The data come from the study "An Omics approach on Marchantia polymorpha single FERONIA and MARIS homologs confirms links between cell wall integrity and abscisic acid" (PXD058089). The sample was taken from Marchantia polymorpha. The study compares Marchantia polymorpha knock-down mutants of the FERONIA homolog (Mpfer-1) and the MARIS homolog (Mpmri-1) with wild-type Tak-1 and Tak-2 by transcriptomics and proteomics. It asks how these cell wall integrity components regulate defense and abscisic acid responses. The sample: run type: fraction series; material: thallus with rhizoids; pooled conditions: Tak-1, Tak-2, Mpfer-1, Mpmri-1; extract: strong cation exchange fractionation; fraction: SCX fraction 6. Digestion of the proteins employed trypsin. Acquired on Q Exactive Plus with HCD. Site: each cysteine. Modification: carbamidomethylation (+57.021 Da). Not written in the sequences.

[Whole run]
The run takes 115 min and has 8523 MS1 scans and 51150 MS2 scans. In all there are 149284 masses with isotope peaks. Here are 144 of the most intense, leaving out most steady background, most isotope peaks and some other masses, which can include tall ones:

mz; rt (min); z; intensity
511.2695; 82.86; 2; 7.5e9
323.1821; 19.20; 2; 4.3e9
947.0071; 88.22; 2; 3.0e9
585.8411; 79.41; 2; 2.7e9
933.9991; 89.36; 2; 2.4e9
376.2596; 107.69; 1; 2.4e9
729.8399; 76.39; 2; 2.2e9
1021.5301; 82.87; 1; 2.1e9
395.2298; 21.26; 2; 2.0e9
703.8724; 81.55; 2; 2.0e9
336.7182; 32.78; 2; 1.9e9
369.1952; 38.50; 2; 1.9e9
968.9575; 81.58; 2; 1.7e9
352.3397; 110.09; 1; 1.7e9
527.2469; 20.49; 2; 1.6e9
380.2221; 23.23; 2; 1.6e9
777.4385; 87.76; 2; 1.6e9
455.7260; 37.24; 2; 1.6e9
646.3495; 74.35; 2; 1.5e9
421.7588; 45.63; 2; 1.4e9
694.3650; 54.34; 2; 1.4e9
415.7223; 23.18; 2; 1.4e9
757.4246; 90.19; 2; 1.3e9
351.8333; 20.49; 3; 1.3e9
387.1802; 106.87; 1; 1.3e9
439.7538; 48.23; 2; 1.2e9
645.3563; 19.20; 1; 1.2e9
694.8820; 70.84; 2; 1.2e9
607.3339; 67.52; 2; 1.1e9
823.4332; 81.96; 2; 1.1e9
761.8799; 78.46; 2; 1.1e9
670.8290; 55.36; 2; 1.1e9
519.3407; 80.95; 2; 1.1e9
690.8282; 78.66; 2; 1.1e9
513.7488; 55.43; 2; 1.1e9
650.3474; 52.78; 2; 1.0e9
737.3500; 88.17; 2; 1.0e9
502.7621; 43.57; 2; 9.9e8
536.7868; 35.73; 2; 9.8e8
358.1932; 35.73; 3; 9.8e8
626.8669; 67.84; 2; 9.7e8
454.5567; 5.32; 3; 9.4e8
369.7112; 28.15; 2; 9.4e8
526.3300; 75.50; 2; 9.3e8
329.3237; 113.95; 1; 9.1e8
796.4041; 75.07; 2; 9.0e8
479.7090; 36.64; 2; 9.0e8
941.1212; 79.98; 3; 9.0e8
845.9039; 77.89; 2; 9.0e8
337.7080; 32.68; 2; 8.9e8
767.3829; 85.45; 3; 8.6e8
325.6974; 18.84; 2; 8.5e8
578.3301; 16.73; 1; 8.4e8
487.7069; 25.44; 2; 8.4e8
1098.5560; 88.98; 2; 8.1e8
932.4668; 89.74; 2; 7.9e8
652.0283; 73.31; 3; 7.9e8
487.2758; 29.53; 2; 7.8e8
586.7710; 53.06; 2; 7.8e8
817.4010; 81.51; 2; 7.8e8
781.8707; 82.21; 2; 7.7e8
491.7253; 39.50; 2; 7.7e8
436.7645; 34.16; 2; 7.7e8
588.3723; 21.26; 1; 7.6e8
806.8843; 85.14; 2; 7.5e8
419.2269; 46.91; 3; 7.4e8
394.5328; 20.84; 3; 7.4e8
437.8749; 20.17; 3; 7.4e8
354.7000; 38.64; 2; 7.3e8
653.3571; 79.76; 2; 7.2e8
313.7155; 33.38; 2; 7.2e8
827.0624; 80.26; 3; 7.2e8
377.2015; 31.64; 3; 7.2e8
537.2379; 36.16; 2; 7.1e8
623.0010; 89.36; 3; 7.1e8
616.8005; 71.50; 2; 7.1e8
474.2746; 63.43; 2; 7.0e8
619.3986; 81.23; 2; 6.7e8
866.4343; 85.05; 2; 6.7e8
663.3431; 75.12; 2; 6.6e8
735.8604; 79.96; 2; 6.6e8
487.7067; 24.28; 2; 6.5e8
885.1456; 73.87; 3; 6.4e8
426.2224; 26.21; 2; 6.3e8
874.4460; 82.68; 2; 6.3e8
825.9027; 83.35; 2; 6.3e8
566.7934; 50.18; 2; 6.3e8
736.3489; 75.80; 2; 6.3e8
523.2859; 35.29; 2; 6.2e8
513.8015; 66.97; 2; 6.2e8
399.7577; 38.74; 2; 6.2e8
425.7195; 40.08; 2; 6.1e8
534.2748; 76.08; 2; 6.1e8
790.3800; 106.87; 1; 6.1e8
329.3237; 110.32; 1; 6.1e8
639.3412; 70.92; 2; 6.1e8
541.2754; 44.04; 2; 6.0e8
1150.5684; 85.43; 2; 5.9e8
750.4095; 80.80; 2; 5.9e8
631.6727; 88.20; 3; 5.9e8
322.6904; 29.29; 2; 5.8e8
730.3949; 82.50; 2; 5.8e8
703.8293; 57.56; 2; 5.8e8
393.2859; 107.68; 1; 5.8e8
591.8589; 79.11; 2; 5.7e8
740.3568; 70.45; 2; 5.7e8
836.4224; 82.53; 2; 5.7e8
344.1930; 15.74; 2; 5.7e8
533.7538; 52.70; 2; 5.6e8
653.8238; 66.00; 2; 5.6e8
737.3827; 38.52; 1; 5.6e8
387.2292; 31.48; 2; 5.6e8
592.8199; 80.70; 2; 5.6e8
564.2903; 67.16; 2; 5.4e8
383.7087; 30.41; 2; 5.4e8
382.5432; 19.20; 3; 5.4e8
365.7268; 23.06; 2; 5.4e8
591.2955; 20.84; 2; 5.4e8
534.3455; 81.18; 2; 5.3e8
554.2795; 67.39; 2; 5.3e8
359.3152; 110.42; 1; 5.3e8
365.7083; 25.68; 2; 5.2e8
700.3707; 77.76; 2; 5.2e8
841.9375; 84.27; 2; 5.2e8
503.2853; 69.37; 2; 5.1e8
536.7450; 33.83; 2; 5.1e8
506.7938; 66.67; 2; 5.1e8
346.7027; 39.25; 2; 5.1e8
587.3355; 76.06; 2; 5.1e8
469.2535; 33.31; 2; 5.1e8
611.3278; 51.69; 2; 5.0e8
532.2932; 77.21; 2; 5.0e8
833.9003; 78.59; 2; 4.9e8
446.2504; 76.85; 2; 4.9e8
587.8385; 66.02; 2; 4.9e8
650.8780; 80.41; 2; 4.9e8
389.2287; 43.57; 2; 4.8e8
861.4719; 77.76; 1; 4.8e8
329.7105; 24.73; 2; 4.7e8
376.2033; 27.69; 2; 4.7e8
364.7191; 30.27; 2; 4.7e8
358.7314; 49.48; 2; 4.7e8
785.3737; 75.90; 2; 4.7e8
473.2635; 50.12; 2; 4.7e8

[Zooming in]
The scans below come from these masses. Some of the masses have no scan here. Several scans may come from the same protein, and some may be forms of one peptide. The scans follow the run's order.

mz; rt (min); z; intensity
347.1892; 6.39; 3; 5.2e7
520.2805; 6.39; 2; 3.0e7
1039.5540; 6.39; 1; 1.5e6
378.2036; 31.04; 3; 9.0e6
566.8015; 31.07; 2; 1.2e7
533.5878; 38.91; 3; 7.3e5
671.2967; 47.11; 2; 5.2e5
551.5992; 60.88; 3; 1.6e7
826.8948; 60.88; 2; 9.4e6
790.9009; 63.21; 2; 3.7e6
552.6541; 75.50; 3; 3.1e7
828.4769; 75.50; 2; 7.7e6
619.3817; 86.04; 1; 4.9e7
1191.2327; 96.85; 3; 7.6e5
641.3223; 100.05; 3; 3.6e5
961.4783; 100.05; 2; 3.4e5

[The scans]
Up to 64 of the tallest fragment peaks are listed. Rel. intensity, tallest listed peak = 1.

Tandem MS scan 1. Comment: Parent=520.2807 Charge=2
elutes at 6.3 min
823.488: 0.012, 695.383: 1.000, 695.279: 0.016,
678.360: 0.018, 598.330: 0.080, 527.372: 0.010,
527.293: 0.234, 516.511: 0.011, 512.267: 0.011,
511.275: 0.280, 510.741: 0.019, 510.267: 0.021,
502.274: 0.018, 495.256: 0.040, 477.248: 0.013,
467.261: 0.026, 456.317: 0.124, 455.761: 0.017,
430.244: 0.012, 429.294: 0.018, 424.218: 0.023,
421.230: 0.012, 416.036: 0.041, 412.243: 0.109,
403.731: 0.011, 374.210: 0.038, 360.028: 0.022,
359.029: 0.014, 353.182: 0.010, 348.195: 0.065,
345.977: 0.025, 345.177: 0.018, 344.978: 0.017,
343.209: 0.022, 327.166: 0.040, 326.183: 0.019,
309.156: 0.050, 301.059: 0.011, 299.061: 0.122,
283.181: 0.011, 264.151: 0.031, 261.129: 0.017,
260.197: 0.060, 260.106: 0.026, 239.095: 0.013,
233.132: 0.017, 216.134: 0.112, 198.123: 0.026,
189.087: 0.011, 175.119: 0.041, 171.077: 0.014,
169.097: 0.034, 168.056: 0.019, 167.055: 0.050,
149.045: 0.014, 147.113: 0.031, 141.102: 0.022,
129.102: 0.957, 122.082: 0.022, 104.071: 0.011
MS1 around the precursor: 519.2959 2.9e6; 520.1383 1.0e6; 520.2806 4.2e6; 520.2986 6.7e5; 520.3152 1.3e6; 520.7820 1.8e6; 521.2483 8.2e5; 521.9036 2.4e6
Match: ESKPAPSPAR - 99%
Protein: NAD(P)-binding domain-containing protein (AXG93_960s1210, A0A176VIE5)
Assignments: y(7)+ 695.383, precursor-H2O++ 511.275, y(5)+ 527.293, internal-SK 216.134, y(8)++ 412.243, y(6)+ 598.330, y(7)++ 348.195, y(1)+ 175.119, b(5)-H2O+ 495.256, b(3)-H2O+ 327.166, internal-PA 169.097, y(5)++ 264.151, internal-SK-H2O 198.123, b(4)-H2O+ 424.218, internal-PA-CO 141.102, y(3)+ 343.209, y(5)-NH3+ 510.267, y(3)-NH3+ 326.183, b(3)+ 345.177, y(7)-NH3+ 678.360, y(9)++ 455.761, y(4)+ 430.244, y(8)-NH3++ 403.731, a(2)+ 189.087, internal-PAPS 353.182

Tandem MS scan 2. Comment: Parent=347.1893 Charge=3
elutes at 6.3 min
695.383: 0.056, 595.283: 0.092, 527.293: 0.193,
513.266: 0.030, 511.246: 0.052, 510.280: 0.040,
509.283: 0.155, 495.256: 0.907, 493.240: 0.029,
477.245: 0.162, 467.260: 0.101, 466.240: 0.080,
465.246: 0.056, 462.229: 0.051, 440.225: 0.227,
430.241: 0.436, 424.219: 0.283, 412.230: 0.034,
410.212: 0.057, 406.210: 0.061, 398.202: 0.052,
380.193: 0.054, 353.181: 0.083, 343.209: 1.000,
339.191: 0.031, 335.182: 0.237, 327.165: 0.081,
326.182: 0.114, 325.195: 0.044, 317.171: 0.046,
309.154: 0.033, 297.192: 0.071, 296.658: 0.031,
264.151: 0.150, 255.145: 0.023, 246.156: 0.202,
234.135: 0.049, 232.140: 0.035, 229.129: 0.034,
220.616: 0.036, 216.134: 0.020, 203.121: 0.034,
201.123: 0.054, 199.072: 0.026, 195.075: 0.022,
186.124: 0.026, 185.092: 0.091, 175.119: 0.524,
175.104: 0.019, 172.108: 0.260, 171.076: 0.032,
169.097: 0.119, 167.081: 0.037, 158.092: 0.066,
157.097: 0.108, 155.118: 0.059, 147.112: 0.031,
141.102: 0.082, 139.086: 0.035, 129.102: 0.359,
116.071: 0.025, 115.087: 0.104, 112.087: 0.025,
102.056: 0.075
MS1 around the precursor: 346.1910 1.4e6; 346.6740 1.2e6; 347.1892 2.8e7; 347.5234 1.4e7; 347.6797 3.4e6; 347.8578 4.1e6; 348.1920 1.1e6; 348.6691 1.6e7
Same neutral mass as scan 1, at another charge and at about the same time. The peaks in common include that scan's y(1)+, y(3)+, y(4)+, y(5)+, y(5)++ and y(7)+.
Match: ESKPAPSPAR - 99%
Protein: NAD(P)-binding domain-containing protein (AXG93_960s1210, A0A176VIE5)
Assignments: y(3)+ 343.209, b(5)-H2O+ 495.256, y(1)+ 175.119, y(4)+ 430.241, b(4)-H2O+ 424.219, y(3)++ 172.108, y(2)+ 246.156, y(5)+ 527.293, y(5)-H2O+ 509.283, y(5)++ 264.151, internal-PA 169.097, y(3)-NH3+ 326.182, internal-PS-CO 157.097, internal-PS 185.092, internal-PAPS 353.181, internal-PA-CO 141.102, b(3)-H2O+ 327.165, a(1)+ 102.056, internal-KPA 297.192, y(1)-NH3+ 158.092, y(7)+ 695.383, y(3)-H2O+ 325.195, internal-PS-H2O 167.081, y(4)-H2O+ 412.230, y(2)-NH3+ 229.129, y(7)-H2O++ 339.191, b(6)-H2O++ 296.658, b(5)+ 513.266, b(2)-H2O+ 199.072, imm R-NH3 112.087, y(5)-H2O++ 255.145, internal-SK 216.134

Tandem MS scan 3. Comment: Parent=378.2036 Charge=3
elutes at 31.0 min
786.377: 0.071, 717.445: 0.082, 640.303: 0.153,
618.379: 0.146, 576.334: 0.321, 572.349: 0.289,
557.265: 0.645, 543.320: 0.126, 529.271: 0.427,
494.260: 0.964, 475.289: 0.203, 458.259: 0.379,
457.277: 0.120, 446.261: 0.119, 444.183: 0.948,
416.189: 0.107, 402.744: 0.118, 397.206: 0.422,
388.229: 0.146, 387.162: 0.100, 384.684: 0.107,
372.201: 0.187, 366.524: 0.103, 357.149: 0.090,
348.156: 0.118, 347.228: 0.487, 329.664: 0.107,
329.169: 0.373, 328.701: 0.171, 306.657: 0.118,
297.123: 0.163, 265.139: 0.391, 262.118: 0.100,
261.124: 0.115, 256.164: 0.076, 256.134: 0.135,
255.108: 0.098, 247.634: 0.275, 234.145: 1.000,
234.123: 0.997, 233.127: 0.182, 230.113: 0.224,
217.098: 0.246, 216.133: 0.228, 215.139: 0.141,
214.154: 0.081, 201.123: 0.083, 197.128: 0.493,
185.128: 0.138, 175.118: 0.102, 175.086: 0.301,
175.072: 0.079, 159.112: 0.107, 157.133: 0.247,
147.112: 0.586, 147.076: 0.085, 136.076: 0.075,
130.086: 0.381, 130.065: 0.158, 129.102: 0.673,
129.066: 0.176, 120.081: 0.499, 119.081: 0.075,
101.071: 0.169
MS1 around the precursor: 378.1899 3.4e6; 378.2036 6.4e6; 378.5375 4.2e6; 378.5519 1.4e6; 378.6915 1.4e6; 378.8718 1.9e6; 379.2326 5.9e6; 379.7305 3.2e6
Match: DRDGLTQLSK - 99%
Protein: HIT domain-containing protein (AXG93_3459s1110, A0A176W4B2)
Assignments: y(2)+ 234.145, b(4)+ 444.183, y(1)-H2O+ 129.102, b(5)+ 557.265, y(1)+ 147.112, y(3)+ 347.228, a(5)+ 529.271, y(1)-NH3+ 130.086, y(4)-NH3+ 458.259, y(5)+ 576.334, y(2)-H2O+ 216.133, y(4)+ 475.289, precursor-H2O+++ 372.201, imm Q 101.071, b(6)-H2O+ 640.303, y(4)-H2O+ 457.277, b(6)++ 329.664, a(4)+ 416.189, b(7)-H2O++ 384.684, b(3)+ 387.162, b(2)-NH3+ 255.108, b(7)+ 786.377

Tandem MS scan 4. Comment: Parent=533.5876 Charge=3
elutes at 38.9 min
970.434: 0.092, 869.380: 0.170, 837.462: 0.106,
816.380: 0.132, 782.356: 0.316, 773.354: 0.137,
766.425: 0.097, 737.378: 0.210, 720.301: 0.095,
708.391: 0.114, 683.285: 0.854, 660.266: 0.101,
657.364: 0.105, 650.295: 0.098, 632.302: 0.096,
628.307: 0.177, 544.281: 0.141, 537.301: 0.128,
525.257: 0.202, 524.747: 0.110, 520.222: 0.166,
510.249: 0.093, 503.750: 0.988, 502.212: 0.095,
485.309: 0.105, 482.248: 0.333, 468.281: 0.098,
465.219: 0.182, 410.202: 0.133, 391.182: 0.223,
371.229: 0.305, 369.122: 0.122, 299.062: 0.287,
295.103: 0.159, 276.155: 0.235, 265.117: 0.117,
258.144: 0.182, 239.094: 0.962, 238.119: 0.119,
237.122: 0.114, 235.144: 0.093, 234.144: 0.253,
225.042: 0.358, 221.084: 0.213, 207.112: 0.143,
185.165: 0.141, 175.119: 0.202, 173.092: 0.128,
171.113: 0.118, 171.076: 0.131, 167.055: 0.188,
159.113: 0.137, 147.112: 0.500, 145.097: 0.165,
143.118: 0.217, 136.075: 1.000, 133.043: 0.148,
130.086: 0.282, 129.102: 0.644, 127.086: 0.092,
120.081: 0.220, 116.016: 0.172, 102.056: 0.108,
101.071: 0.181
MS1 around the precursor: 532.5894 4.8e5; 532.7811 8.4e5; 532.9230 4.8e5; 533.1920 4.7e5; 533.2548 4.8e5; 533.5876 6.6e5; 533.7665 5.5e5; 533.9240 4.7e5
Match: KEIPCTSVYEDEK picked at isotope +1 - 99%
Protein: HIT domain-containing protein (AXG93_3459s1110, A0A176W4B2)
Assignments: imm Y 136.075, y(5)+ 683.285, y(1)-H2O+ 129.102, y(1)+ 147.112, y(6)+ 782.356, b(3)+ 371.229, y(1)-NH3+ 130.086, y(2)+ 276.155, y(3)+ 391.182, b(2)+ 258.144, b(5)+ 628.307, y(7)+ 869.380, y(4)+ 520.222, imm C(cam) 133.043, b(7)+ 816.380, imm E 102.056, b(4)+ 468.281, y(4)-H2O+ 502.212, y(8)+ 970.434

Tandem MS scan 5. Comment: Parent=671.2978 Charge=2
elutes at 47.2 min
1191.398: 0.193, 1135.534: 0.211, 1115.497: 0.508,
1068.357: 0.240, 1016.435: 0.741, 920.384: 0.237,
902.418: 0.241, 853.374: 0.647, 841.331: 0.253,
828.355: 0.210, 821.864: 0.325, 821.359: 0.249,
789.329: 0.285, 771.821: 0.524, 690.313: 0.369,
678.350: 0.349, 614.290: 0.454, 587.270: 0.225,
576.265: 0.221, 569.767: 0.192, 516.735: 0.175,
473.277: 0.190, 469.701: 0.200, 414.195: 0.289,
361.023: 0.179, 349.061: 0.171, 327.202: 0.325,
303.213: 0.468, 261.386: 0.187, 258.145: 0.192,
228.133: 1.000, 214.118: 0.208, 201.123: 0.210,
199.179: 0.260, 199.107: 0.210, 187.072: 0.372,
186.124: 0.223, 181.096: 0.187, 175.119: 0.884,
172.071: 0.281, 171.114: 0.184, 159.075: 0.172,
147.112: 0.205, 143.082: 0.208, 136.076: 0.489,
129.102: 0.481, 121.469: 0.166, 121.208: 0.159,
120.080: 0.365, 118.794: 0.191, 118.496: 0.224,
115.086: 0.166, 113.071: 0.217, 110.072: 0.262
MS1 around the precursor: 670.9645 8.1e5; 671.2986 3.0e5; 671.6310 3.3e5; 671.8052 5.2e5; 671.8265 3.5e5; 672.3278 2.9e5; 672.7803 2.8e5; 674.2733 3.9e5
Match: none found

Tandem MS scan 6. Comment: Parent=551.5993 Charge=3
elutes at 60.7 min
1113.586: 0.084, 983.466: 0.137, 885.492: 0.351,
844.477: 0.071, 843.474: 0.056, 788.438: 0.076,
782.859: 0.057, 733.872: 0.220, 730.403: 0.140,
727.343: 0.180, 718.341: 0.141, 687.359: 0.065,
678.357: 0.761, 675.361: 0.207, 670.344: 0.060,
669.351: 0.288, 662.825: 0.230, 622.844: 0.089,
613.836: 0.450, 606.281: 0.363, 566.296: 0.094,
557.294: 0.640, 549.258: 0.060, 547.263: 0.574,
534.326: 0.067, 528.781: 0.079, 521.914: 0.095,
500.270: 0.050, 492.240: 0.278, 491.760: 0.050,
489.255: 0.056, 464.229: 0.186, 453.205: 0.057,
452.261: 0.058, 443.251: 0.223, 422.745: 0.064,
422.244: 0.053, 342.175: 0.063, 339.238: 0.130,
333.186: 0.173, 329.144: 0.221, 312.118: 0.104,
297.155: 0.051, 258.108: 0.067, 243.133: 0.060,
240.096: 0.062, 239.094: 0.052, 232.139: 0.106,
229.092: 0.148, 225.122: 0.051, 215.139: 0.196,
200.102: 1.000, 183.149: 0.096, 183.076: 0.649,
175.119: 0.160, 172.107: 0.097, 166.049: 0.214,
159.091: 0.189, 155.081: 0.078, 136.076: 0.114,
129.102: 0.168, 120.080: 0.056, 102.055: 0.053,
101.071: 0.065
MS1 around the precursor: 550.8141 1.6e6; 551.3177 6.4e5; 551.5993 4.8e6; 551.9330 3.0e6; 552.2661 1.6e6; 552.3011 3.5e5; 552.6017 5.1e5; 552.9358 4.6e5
Match: AQELGGNPLKT[Phospho]MTGR - 99%
Protein: NAD(P)-binding domain-containing protein (AXG93_960s1210, A0A176VIE5)
Assignments: b(2)+ 200.102, y(13)-H3PO4++ 678.357, b(2)-NH3+ 183.076, y(11)-H3PO4++ 557.294, y(5)-H3PO4+ 547.263, y(12)-H3PO4++ 613.836, y(11)++ 606.281, y(8)-H3PO4+ 885.492, y(8)++ 492.240, y(12)++ 662.825, y(8)-H3PO4++ 443.251, b(3)+ 329.144, y(6)-H3PO4+ 675.361, internal-EL-CO 215.139, y(4)+ 464.229, y(13)++ 727.343, y(3)+ 333.186, y(1)+ 175.119, internal-GGN 229.092, y(13)-H2O++ 718.341, y(8)+ 983.466, internal-PLK 339.238, y(2)+ 232.139, b(3)-NH3+ 312.118, a(2)+ 172.107, y(11)-H3PO4+ 1113.586, y(10)-H3PO4++ 528.781, y(7)-H3PO4+ 788.438, internal-QE 258.108, imm Q 101.071, internal-LGGN 342.175, internal-QE-H2O 240.096, internal-EL 243.133, y(9)++ 549.258, y(14)-NH3++ 782.859, imm E 102.055, internal-EL-H2O 225.122, y(9)-H3PO4++ 500.270

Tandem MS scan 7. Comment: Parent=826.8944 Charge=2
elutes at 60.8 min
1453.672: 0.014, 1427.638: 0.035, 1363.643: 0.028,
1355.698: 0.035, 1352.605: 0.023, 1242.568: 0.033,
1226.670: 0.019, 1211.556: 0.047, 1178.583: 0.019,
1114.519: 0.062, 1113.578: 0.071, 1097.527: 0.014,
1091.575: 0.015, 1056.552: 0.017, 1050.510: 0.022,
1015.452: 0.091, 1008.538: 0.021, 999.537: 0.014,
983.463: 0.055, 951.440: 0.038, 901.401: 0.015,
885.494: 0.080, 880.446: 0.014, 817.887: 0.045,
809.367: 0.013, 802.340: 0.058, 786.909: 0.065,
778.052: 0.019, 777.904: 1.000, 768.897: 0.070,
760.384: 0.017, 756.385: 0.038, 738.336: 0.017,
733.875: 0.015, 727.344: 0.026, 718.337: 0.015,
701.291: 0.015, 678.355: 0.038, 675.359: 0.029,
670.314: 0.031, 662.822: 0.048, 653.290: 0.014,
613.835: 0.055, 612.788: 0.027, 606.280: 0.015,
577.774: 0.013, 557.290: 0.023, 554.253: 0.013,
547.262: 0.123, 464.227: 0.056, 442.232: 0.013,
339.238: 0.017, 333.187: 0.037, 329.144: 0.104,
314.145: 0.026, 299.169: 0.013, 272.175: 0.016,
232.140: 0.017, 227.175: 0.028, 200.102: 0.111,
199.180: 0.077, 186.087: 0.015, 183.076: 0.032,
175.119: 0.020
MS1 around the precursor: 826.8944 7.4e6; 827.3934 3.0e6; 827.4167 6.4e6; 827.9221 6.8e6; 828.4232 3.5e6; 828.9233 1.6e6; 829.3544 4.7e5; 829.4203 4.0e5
The same neutral mass as scan 6, at another charge and at about the same time. The peaks in common include scan 6's y(1)+, y(2)+, y(3)+, y(4)+, y(8)+, y(11)++, y(12)++ and y(13)++.
Match: AQELGGNPLKT[Phospho]MTGR - 99%
Protein: NAD(P)-binding domain-containing protein (AXG93_960s1210, A0A176VIE5)
Assignments: precursor-H3PO4++ 777.904, y(5)-H3PO4+ 547.262, b(2)+ 200.102, b(3)+ 329.144, y(8)-H3PO4+ 885.494, y(11)-H3PO4+ 1113.578, y(4)+ 464.227, y(8)+ 983.463, y(12)-H3PO4++ 613.835, y(12)++ 662.822, y(11)+ 1211.556, precursor-H2O++ 817.887, y(13)-H3PO4++ 678.355, y(3)+ 333.187, y(13)-H3PO4+ 1355.698, b(2)-NH3+ 183.076, b(7)+ 670.314, y(6)-H3PO4+ 675.359, y(13)++ 727.344, y(11)-H3PO4++ 557.290, b(10)+ 1008.538, y(1)+ 175.119, y(12)-H3PO4+ 1226.670, y(2)+ 232.140, internal-PLK 339.238, y(10)-H3PO4+ 1056.552, y(11)++ 606.280, y(13)-H2O++ 718.337, b(11)-H3PO4+ 1091.575, b(9)+ 880.446, y(9)+ 1097.527, y(13)+ 1453.672, b(7)-NH3+ 653.290, y(9)-H3PO4+ 999.537, b(4)+ 442.232, y(10)++ 577.774

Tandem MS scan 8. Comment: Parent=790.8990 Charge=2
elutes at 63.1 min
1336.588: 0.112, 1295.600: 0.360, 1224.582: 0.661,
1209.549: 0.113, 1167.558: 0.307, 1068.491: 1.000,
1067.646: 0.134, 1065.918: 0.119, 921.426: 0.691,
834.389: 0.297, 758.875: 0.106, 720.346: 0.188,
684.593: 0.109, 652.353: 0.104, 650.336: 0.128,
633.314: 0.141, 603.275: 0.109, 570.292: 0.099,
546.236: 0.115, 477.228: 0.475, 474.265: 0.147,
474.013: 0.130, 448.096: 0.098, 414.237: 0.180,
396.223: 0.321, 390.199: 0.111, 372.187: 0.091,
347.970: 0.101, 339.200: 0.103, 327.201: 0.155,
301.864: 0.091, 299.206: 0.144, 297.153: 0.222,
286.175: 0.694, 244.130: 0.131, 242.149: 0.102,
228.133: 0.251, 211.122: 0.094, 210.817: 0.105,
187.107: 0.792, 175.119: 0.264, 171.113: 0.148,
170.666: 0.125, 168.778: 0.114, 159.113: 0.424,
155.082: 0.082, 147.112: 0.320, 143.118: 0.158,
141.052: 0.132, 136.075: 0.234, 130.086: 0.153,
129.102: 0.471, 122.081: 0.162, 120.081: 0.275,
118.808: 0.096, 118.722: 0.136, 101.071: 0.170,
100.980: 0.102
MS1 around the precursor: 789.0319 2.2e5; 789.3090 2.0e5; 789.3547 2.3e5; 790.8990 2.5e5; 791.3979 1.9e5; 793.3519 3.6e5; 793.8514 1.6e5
Match: SVVAGVFSNSGVSENK - 99%
Protein: NAD(P)-binding domain-containing protein (AXG93_960s1210, A0A176VIE5)
Assignments: y(10)+ 1068.491, b(2)+ 187.107, b(3)+ 286.175, y(9)+ 921.426, y(12)+ 1224.582, y(4)+ 477.228, y(1)-H2O+ 129.102, a(2)+ 159.113, y(13)+ 1295.600, b(5)-H2O+ 396.223, y(1)+ 147.112, y(11)+ 1167.558, y(8)+ 834.389, imm F 120.081, internal-VAG 228.133, y(7)+ 720.346, b(5)+ 414.237, internal-VA-CO 143.118, internal-VVAG 327.201, y(1)-NH3+ 130.086, internal-VA 171.113, y(6)+ 633.314, y(2)-NH3+ 244.130, y(3)+ 390.199, b(4)-H2O+ 339.200, y(3)-H2O+ 372.187

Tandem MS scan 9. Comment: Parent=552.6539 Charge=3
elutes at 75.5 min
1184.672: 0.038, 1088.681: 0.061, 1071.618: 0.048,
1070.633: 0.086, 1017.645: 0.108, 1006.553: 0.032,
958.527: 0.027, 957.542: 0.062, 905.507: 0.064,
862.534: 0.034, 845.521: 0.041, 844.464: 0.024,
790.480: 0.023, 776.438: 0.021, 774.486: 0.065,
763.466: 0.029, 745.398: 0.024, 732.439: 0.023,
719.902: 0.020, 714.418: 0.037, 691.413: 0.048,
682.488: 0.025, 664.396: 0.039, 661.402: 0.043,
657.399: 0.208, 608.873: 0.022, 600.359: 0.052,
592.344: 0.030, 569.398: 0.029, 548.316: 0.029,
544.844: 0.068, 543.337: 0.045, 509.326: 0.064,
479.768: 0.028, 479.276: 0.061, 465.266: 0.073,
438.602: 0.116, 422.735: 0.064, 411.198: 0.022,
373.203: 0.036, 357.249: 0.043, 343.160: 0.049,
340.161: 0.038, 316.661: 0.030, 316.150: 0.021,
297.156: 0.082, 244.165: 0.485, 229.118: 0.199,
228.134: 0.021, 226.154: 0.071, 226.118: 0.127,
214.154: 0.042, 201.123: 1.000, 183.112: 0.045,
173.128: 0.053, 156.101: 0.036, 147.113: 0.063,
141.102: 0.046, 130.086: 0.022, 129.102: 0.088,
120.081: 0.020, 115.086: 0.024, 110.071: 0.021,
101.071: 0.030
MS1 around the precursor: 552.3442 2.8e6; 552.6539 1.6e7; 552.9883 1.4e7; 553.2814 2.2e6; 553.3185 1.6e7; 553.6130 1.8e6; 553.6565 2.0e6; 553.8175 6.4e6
Match: DINPQAPTHIVIIPK - 99%
Protein: HIT domain-containing protein (AXG93_3459s1110, A0A176W4B2)
Assignments: a(2)+ 201.123, y(2)+ 244.165, y(12)++ 657.399, b(2)+ 229.118, internal-PQ 226.118, y(12)+++ 438.602, y(9)+ 1017.645, y(1)-H2O+ 129.102, internal-PQA 297.156, y(2)-H2O+ 226.154, y(10)++ 544.844, y(9)++ 509.326, y(1)+ 147.113, y(10)+ 1088.681, y(11)-NH3++ 600.359, b(3)+ 343.160, internal-PTHIVI 661.402, y(3)+ 357.249, internal-NPQ 340.161, y(13)++ 714.418, imm Q 101.071, y(5)+ 569.398, internal-PTHIV 548.316, y(6)+ 682.488, internal-NPQA 411.198, y(11)++ 608.873, y(1)-NH3+ 130.086, internal-IN 228.134, imm H 110.071
Looks chimeric with: VTDVVLNAFK [z=2] - b(3)+ 316.150, y(5)+ 592.344, y(6)+ 691.413, y(7)+ 790.480, y(8)+ 905.507, y(9)+ 1006.553

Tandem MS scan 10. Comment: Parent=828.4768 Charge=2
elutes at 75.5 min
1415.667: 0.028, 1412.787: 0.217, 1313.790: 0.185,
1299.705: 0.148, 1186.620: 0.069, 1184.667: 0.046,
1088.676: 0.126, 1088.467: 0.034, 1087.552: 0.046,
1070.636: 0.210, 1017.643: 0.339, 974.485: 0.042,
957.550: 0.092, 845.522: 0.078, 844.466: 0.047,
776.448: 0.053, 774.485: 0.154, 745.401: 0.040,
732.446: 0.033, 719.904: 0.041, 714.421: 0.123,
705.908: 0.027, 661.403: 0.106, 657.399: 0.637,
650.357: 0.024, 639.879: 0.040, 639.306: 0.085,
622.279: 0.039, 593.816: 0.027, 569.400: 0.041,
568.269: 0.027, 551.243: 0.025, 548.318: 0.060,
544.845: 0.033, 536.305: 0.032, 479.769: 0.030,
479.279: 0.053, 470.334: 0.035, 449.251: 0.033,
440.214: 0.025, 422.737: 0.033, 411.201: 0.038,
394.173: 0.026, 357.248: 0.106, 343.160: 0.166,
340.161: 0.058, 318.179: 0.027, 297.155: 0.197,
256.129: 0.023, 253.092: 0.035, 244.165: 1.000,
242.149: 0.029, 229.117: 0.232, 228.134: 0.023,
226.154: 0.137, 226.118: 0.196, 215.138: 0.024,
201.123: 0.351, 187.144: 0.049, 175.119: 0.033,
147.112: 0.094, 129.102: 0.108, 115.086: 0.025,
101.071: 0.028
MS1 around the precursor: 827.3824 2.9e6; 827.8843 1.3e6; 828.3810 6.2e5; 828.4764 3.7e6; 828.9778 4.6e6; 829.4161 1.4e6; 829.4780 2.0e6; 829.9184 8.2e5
The same neutral mass as scan 9, at another charge and at about the same time. Shared peaks include scan 9's y(2)+, y(3)+, y(5)+, y(9)+, y(10)+, y(10)++, y(12)++ and y(13)++.
Match: DINPQAPTHIVIIPK - 99%
Protein: HIT domain-containing protein (AXG93_3459s1110, A0A176W4B2)
Assignments: y(2)+ 244.165, y(12)++ 657.399, a(2)+ 201.123, y(9)+ 1017.643, b(2)+ 229.117, b(13)+ 1412.787, internal-PQA 297.155, internal-PQ 226.118, y(12)+ 1313.790, b(3)+ 343.160, b(12)+ 1299.705, y(2)-H2O+ 226.154, y(10)+ 1088.676, y(13)++ 714.421, y(1)-H2O+ 129.102, internal-PTHIVI 661.403, y(3)+ 357.248, y(1)+ 147.112, b(6)+ 639.306, b(11)+ 1186.620, internal-PTHIV 548.318, internal-NPQ 340.161, b(10)+ 1087.552, y(5)+ 569.400, b(6)-NH3+ 622.279, internal-NPQA 411.201, y(4)+ 470.334, internal-PTHI 449.251, y(10)++ 544.845, imm Q 101.071, b(11)++ 593.816, y(13)-NH3++ 705.908, b(5)+ 568.269, b(4)+ 440.214, b(5)-NH3+ 551.243, b(12)++ 650.357, internal-IN 228.134

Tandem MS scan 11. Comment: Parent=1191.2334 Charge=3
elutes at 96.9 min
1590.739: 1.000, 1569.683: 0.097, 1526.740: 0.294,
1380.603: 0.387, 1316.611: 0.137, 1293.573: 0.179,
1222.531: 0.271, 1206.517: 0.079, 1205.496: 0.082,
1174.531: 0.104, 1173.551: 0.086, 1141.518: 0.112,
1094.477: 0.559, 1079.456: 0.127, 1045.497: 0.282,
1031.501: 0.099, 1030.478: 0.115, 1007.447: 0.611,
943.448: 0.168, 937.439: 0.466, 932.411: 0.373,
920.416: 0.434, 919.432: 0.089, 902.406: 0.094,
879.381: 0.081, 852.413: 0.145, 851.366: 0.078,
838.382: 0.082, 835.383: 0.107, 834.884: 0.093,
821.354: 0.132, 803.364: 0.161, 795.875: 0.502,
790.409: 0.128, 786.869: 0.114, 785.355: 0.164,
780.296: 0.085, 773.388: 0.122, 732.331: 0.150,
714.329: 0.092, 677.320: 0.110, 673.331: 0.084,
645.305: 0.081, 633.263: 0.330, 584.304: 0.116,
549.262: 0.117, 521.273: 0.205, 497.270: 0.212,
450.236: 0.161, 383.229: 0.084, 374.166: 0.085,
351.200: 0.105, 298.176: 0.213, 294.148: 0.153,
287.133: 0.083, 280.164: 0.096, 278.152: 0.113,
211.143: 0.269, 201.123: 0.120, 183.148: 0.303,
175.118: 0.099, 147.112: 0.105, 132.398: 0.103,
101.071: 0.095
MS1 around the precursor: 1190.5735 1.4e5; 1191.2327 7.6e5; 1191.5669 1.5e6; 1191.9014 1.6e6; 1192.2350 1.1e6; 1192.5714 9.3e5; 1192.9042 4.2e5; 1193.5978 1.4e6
Match: VTANYGALM[Oxidation]PSWFDVAELPISAQSPEMEAGVM[Oxidation]K - 99%
Protein: Phospholipase/carboxylesterase/thioesterase domain-containing protein (AXG93_2507s1160, A0A176W5J8)
Assignments: y(15)+ 1590.739, y(9)+ 1007.447, y(10)+ 1094.477, y(15)++ 795.875, b(9)+ 937.439, b(9)-NH3+ 920.416, y(13)+ 1380.603, internal-PSWFD 633.263, internal-LP-CO 183.148, y(15)-CH4SO+ 1526.740, y(11)+ 1222.531, internal-LP 211.143, internal-PIS 298.176, internal-PISAQ 497.270, y(5)+ 521.273, y(12)+ 1293.573, y(18)-H2O++ 943.448, y(4)+ 450.236, y(2)+ 294.148, internal-PSWFDV 732.331, y(16)++ 852.413, y(13)-CH4SO+ 1316.611, b(8)+ 790.409, b(8)-NH3+ 773.388, b(2)+ 201.123, b(5)+ 549.262, internal-PISAQS 584.304, y(10)-CH4SO+ 1030.478, y(15)-H2O++ 786.869, b(7)+ 677.320, y(1)+ 147.112, b(14)+ 1569.683, internal-PIS-H2O 280.164, imm Q 101.071, b(9)-H2O+ 919.432, internal-SAQS 374.166, internal-TAN 287.133, y(11)-NH3+ 1205.496

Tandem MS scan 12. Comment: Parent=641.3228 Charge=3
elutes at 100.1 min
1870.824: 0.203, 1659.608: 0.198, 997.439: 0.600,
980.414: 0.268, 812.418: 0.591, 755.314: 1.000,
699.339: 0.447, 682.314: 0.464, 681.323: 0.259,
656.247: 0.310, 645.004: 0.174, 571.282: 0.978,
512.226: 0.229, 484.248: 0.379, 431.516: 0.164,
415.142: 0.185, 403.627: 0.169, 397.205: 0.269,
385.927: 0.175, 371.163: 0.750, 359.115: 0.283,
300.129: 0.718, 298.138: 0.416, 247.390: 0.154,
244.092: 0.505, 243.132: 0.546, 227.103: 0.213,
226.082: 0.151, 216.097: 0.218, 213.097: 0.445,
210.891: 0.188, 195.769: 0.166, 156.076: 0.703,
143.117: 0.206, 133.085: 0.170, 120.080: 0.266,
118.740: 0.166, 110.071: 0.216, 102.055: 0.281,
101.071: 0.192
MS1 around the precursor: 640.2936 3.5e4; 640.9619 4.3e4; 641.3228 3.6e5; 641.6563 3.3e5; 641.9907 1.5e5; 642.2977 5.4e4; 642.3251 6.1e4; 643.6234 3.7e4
Match: NEDPEAVLEIIQSIASGH - 99%
Protein: BTB domain-containing protein (AXG93_1409s1130, A0A176WKS0)
Assignments: b(7)+ 755.314, y(6)+ 571.282, y(4)+ 371.163, y(3)+ 300.129, y(1)+ 156.076, b(9)+ 997.439, y(8)+ 812.418, internal-LE 243.132, b(2)+ 244.092, y(7)-NH3+ 682.314, y(7)+ 699.339, y(2)+ 213.097, internal-PEA 298.138, y(5)+ 484.248, b(6)+ 656.247, b(3)+ 359.115, imm E 102.055, internal-PEAV 397.205, b(9)-NH3+ 980.414, y(7)-H2O+ 681.323, a(2)+ 216.097, imm H 110.071, internal-PE 227.103, imm Q 101.071, b(2)-H2O+ 226.082

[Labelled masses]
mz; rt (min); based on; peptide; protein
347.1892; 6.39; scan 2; ESKPAPSPAR; NAD(P)-binding domain-containing protein (A0A176VIE5)
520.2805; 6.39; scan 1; ESKPAPSPAR; NAD(P)-binding domain-containing protein (A0A176VIE5)
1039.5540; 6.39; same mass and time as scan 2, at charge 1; ESKPAPSPAR; NAD(P)-binding domain-containing protein (A0A176VIE5)
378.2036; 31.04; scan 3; DRDGLTQLSK; HIT domain-containing protein (A0A176W4B2)
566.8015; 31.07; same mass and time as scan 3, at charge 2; DRDGLTQLSK; HIT domain-containing protein (A0A176W4B2)
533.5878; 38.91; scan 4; KEIPCTSVYEDEK picked at isotope +1; HIT domain-containing protein (A0A176W4B2)
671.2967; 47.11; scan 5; unknown; -
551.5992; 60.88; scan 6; AQELGGNPLKT[Phospho]MTGR; NAD(P)-binding domain-containing protein (A0A176VIE5)
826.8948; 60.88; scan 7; AQELGGNPLKT[Phospho]MTGR; NAD(P)-binding domain-containing protein (A0A176VIE5)
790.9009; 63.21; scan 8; SVVAGVFSNSGVSENK; NAD(P)-binding domain-containing protein (A0A176VIE5)
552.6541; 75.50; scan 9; DINPQAPTHIVIIPK; HIT domain-containing protein (A0A176W4B2)
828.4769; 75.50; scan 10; DINPQAPTHIVIIPK; HIT domain-containing protein (A0A176W4B2)
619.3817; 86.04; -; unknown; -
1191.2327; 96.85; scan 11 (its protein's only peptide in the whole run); VTANYGALM[Oxidation]PSWFDVAELPISAQSPEMEAGVM[Oxidation]K; Phospholipase/carboxylesterase/thioesterase domain-containing protein (A0A176W5J8) (rests on one peptide)
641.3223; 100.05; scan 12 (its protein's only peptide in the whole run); NEDPEAVLEIIQSIASGH; BTB domain-containing protein (A0A176WKS0) (rests on one peptide)
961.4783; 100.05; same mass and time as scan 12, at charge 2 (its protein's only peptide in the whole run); NEDPEAVLEIIQSIASGH; BTB domain-containing protein (A0A176WKS0) (rests on one peptide)

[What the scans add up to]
- Scans 1, 2, 6, 7 and 8: 3 peptides of NAD(P)-binding domain-containing protein (AXG93_960s1210, A0A176VIE5). These scans cover residues 397-412, 523-537 and 589-598 of its 630 residues.
- Scans 3, 4, 9 and 10: 3 peptides of HIT domain-containing protein (AXG93_3459s1110, A0A176W4B2). These scans cover residues 91-103 and 109-133 of its 199 residues.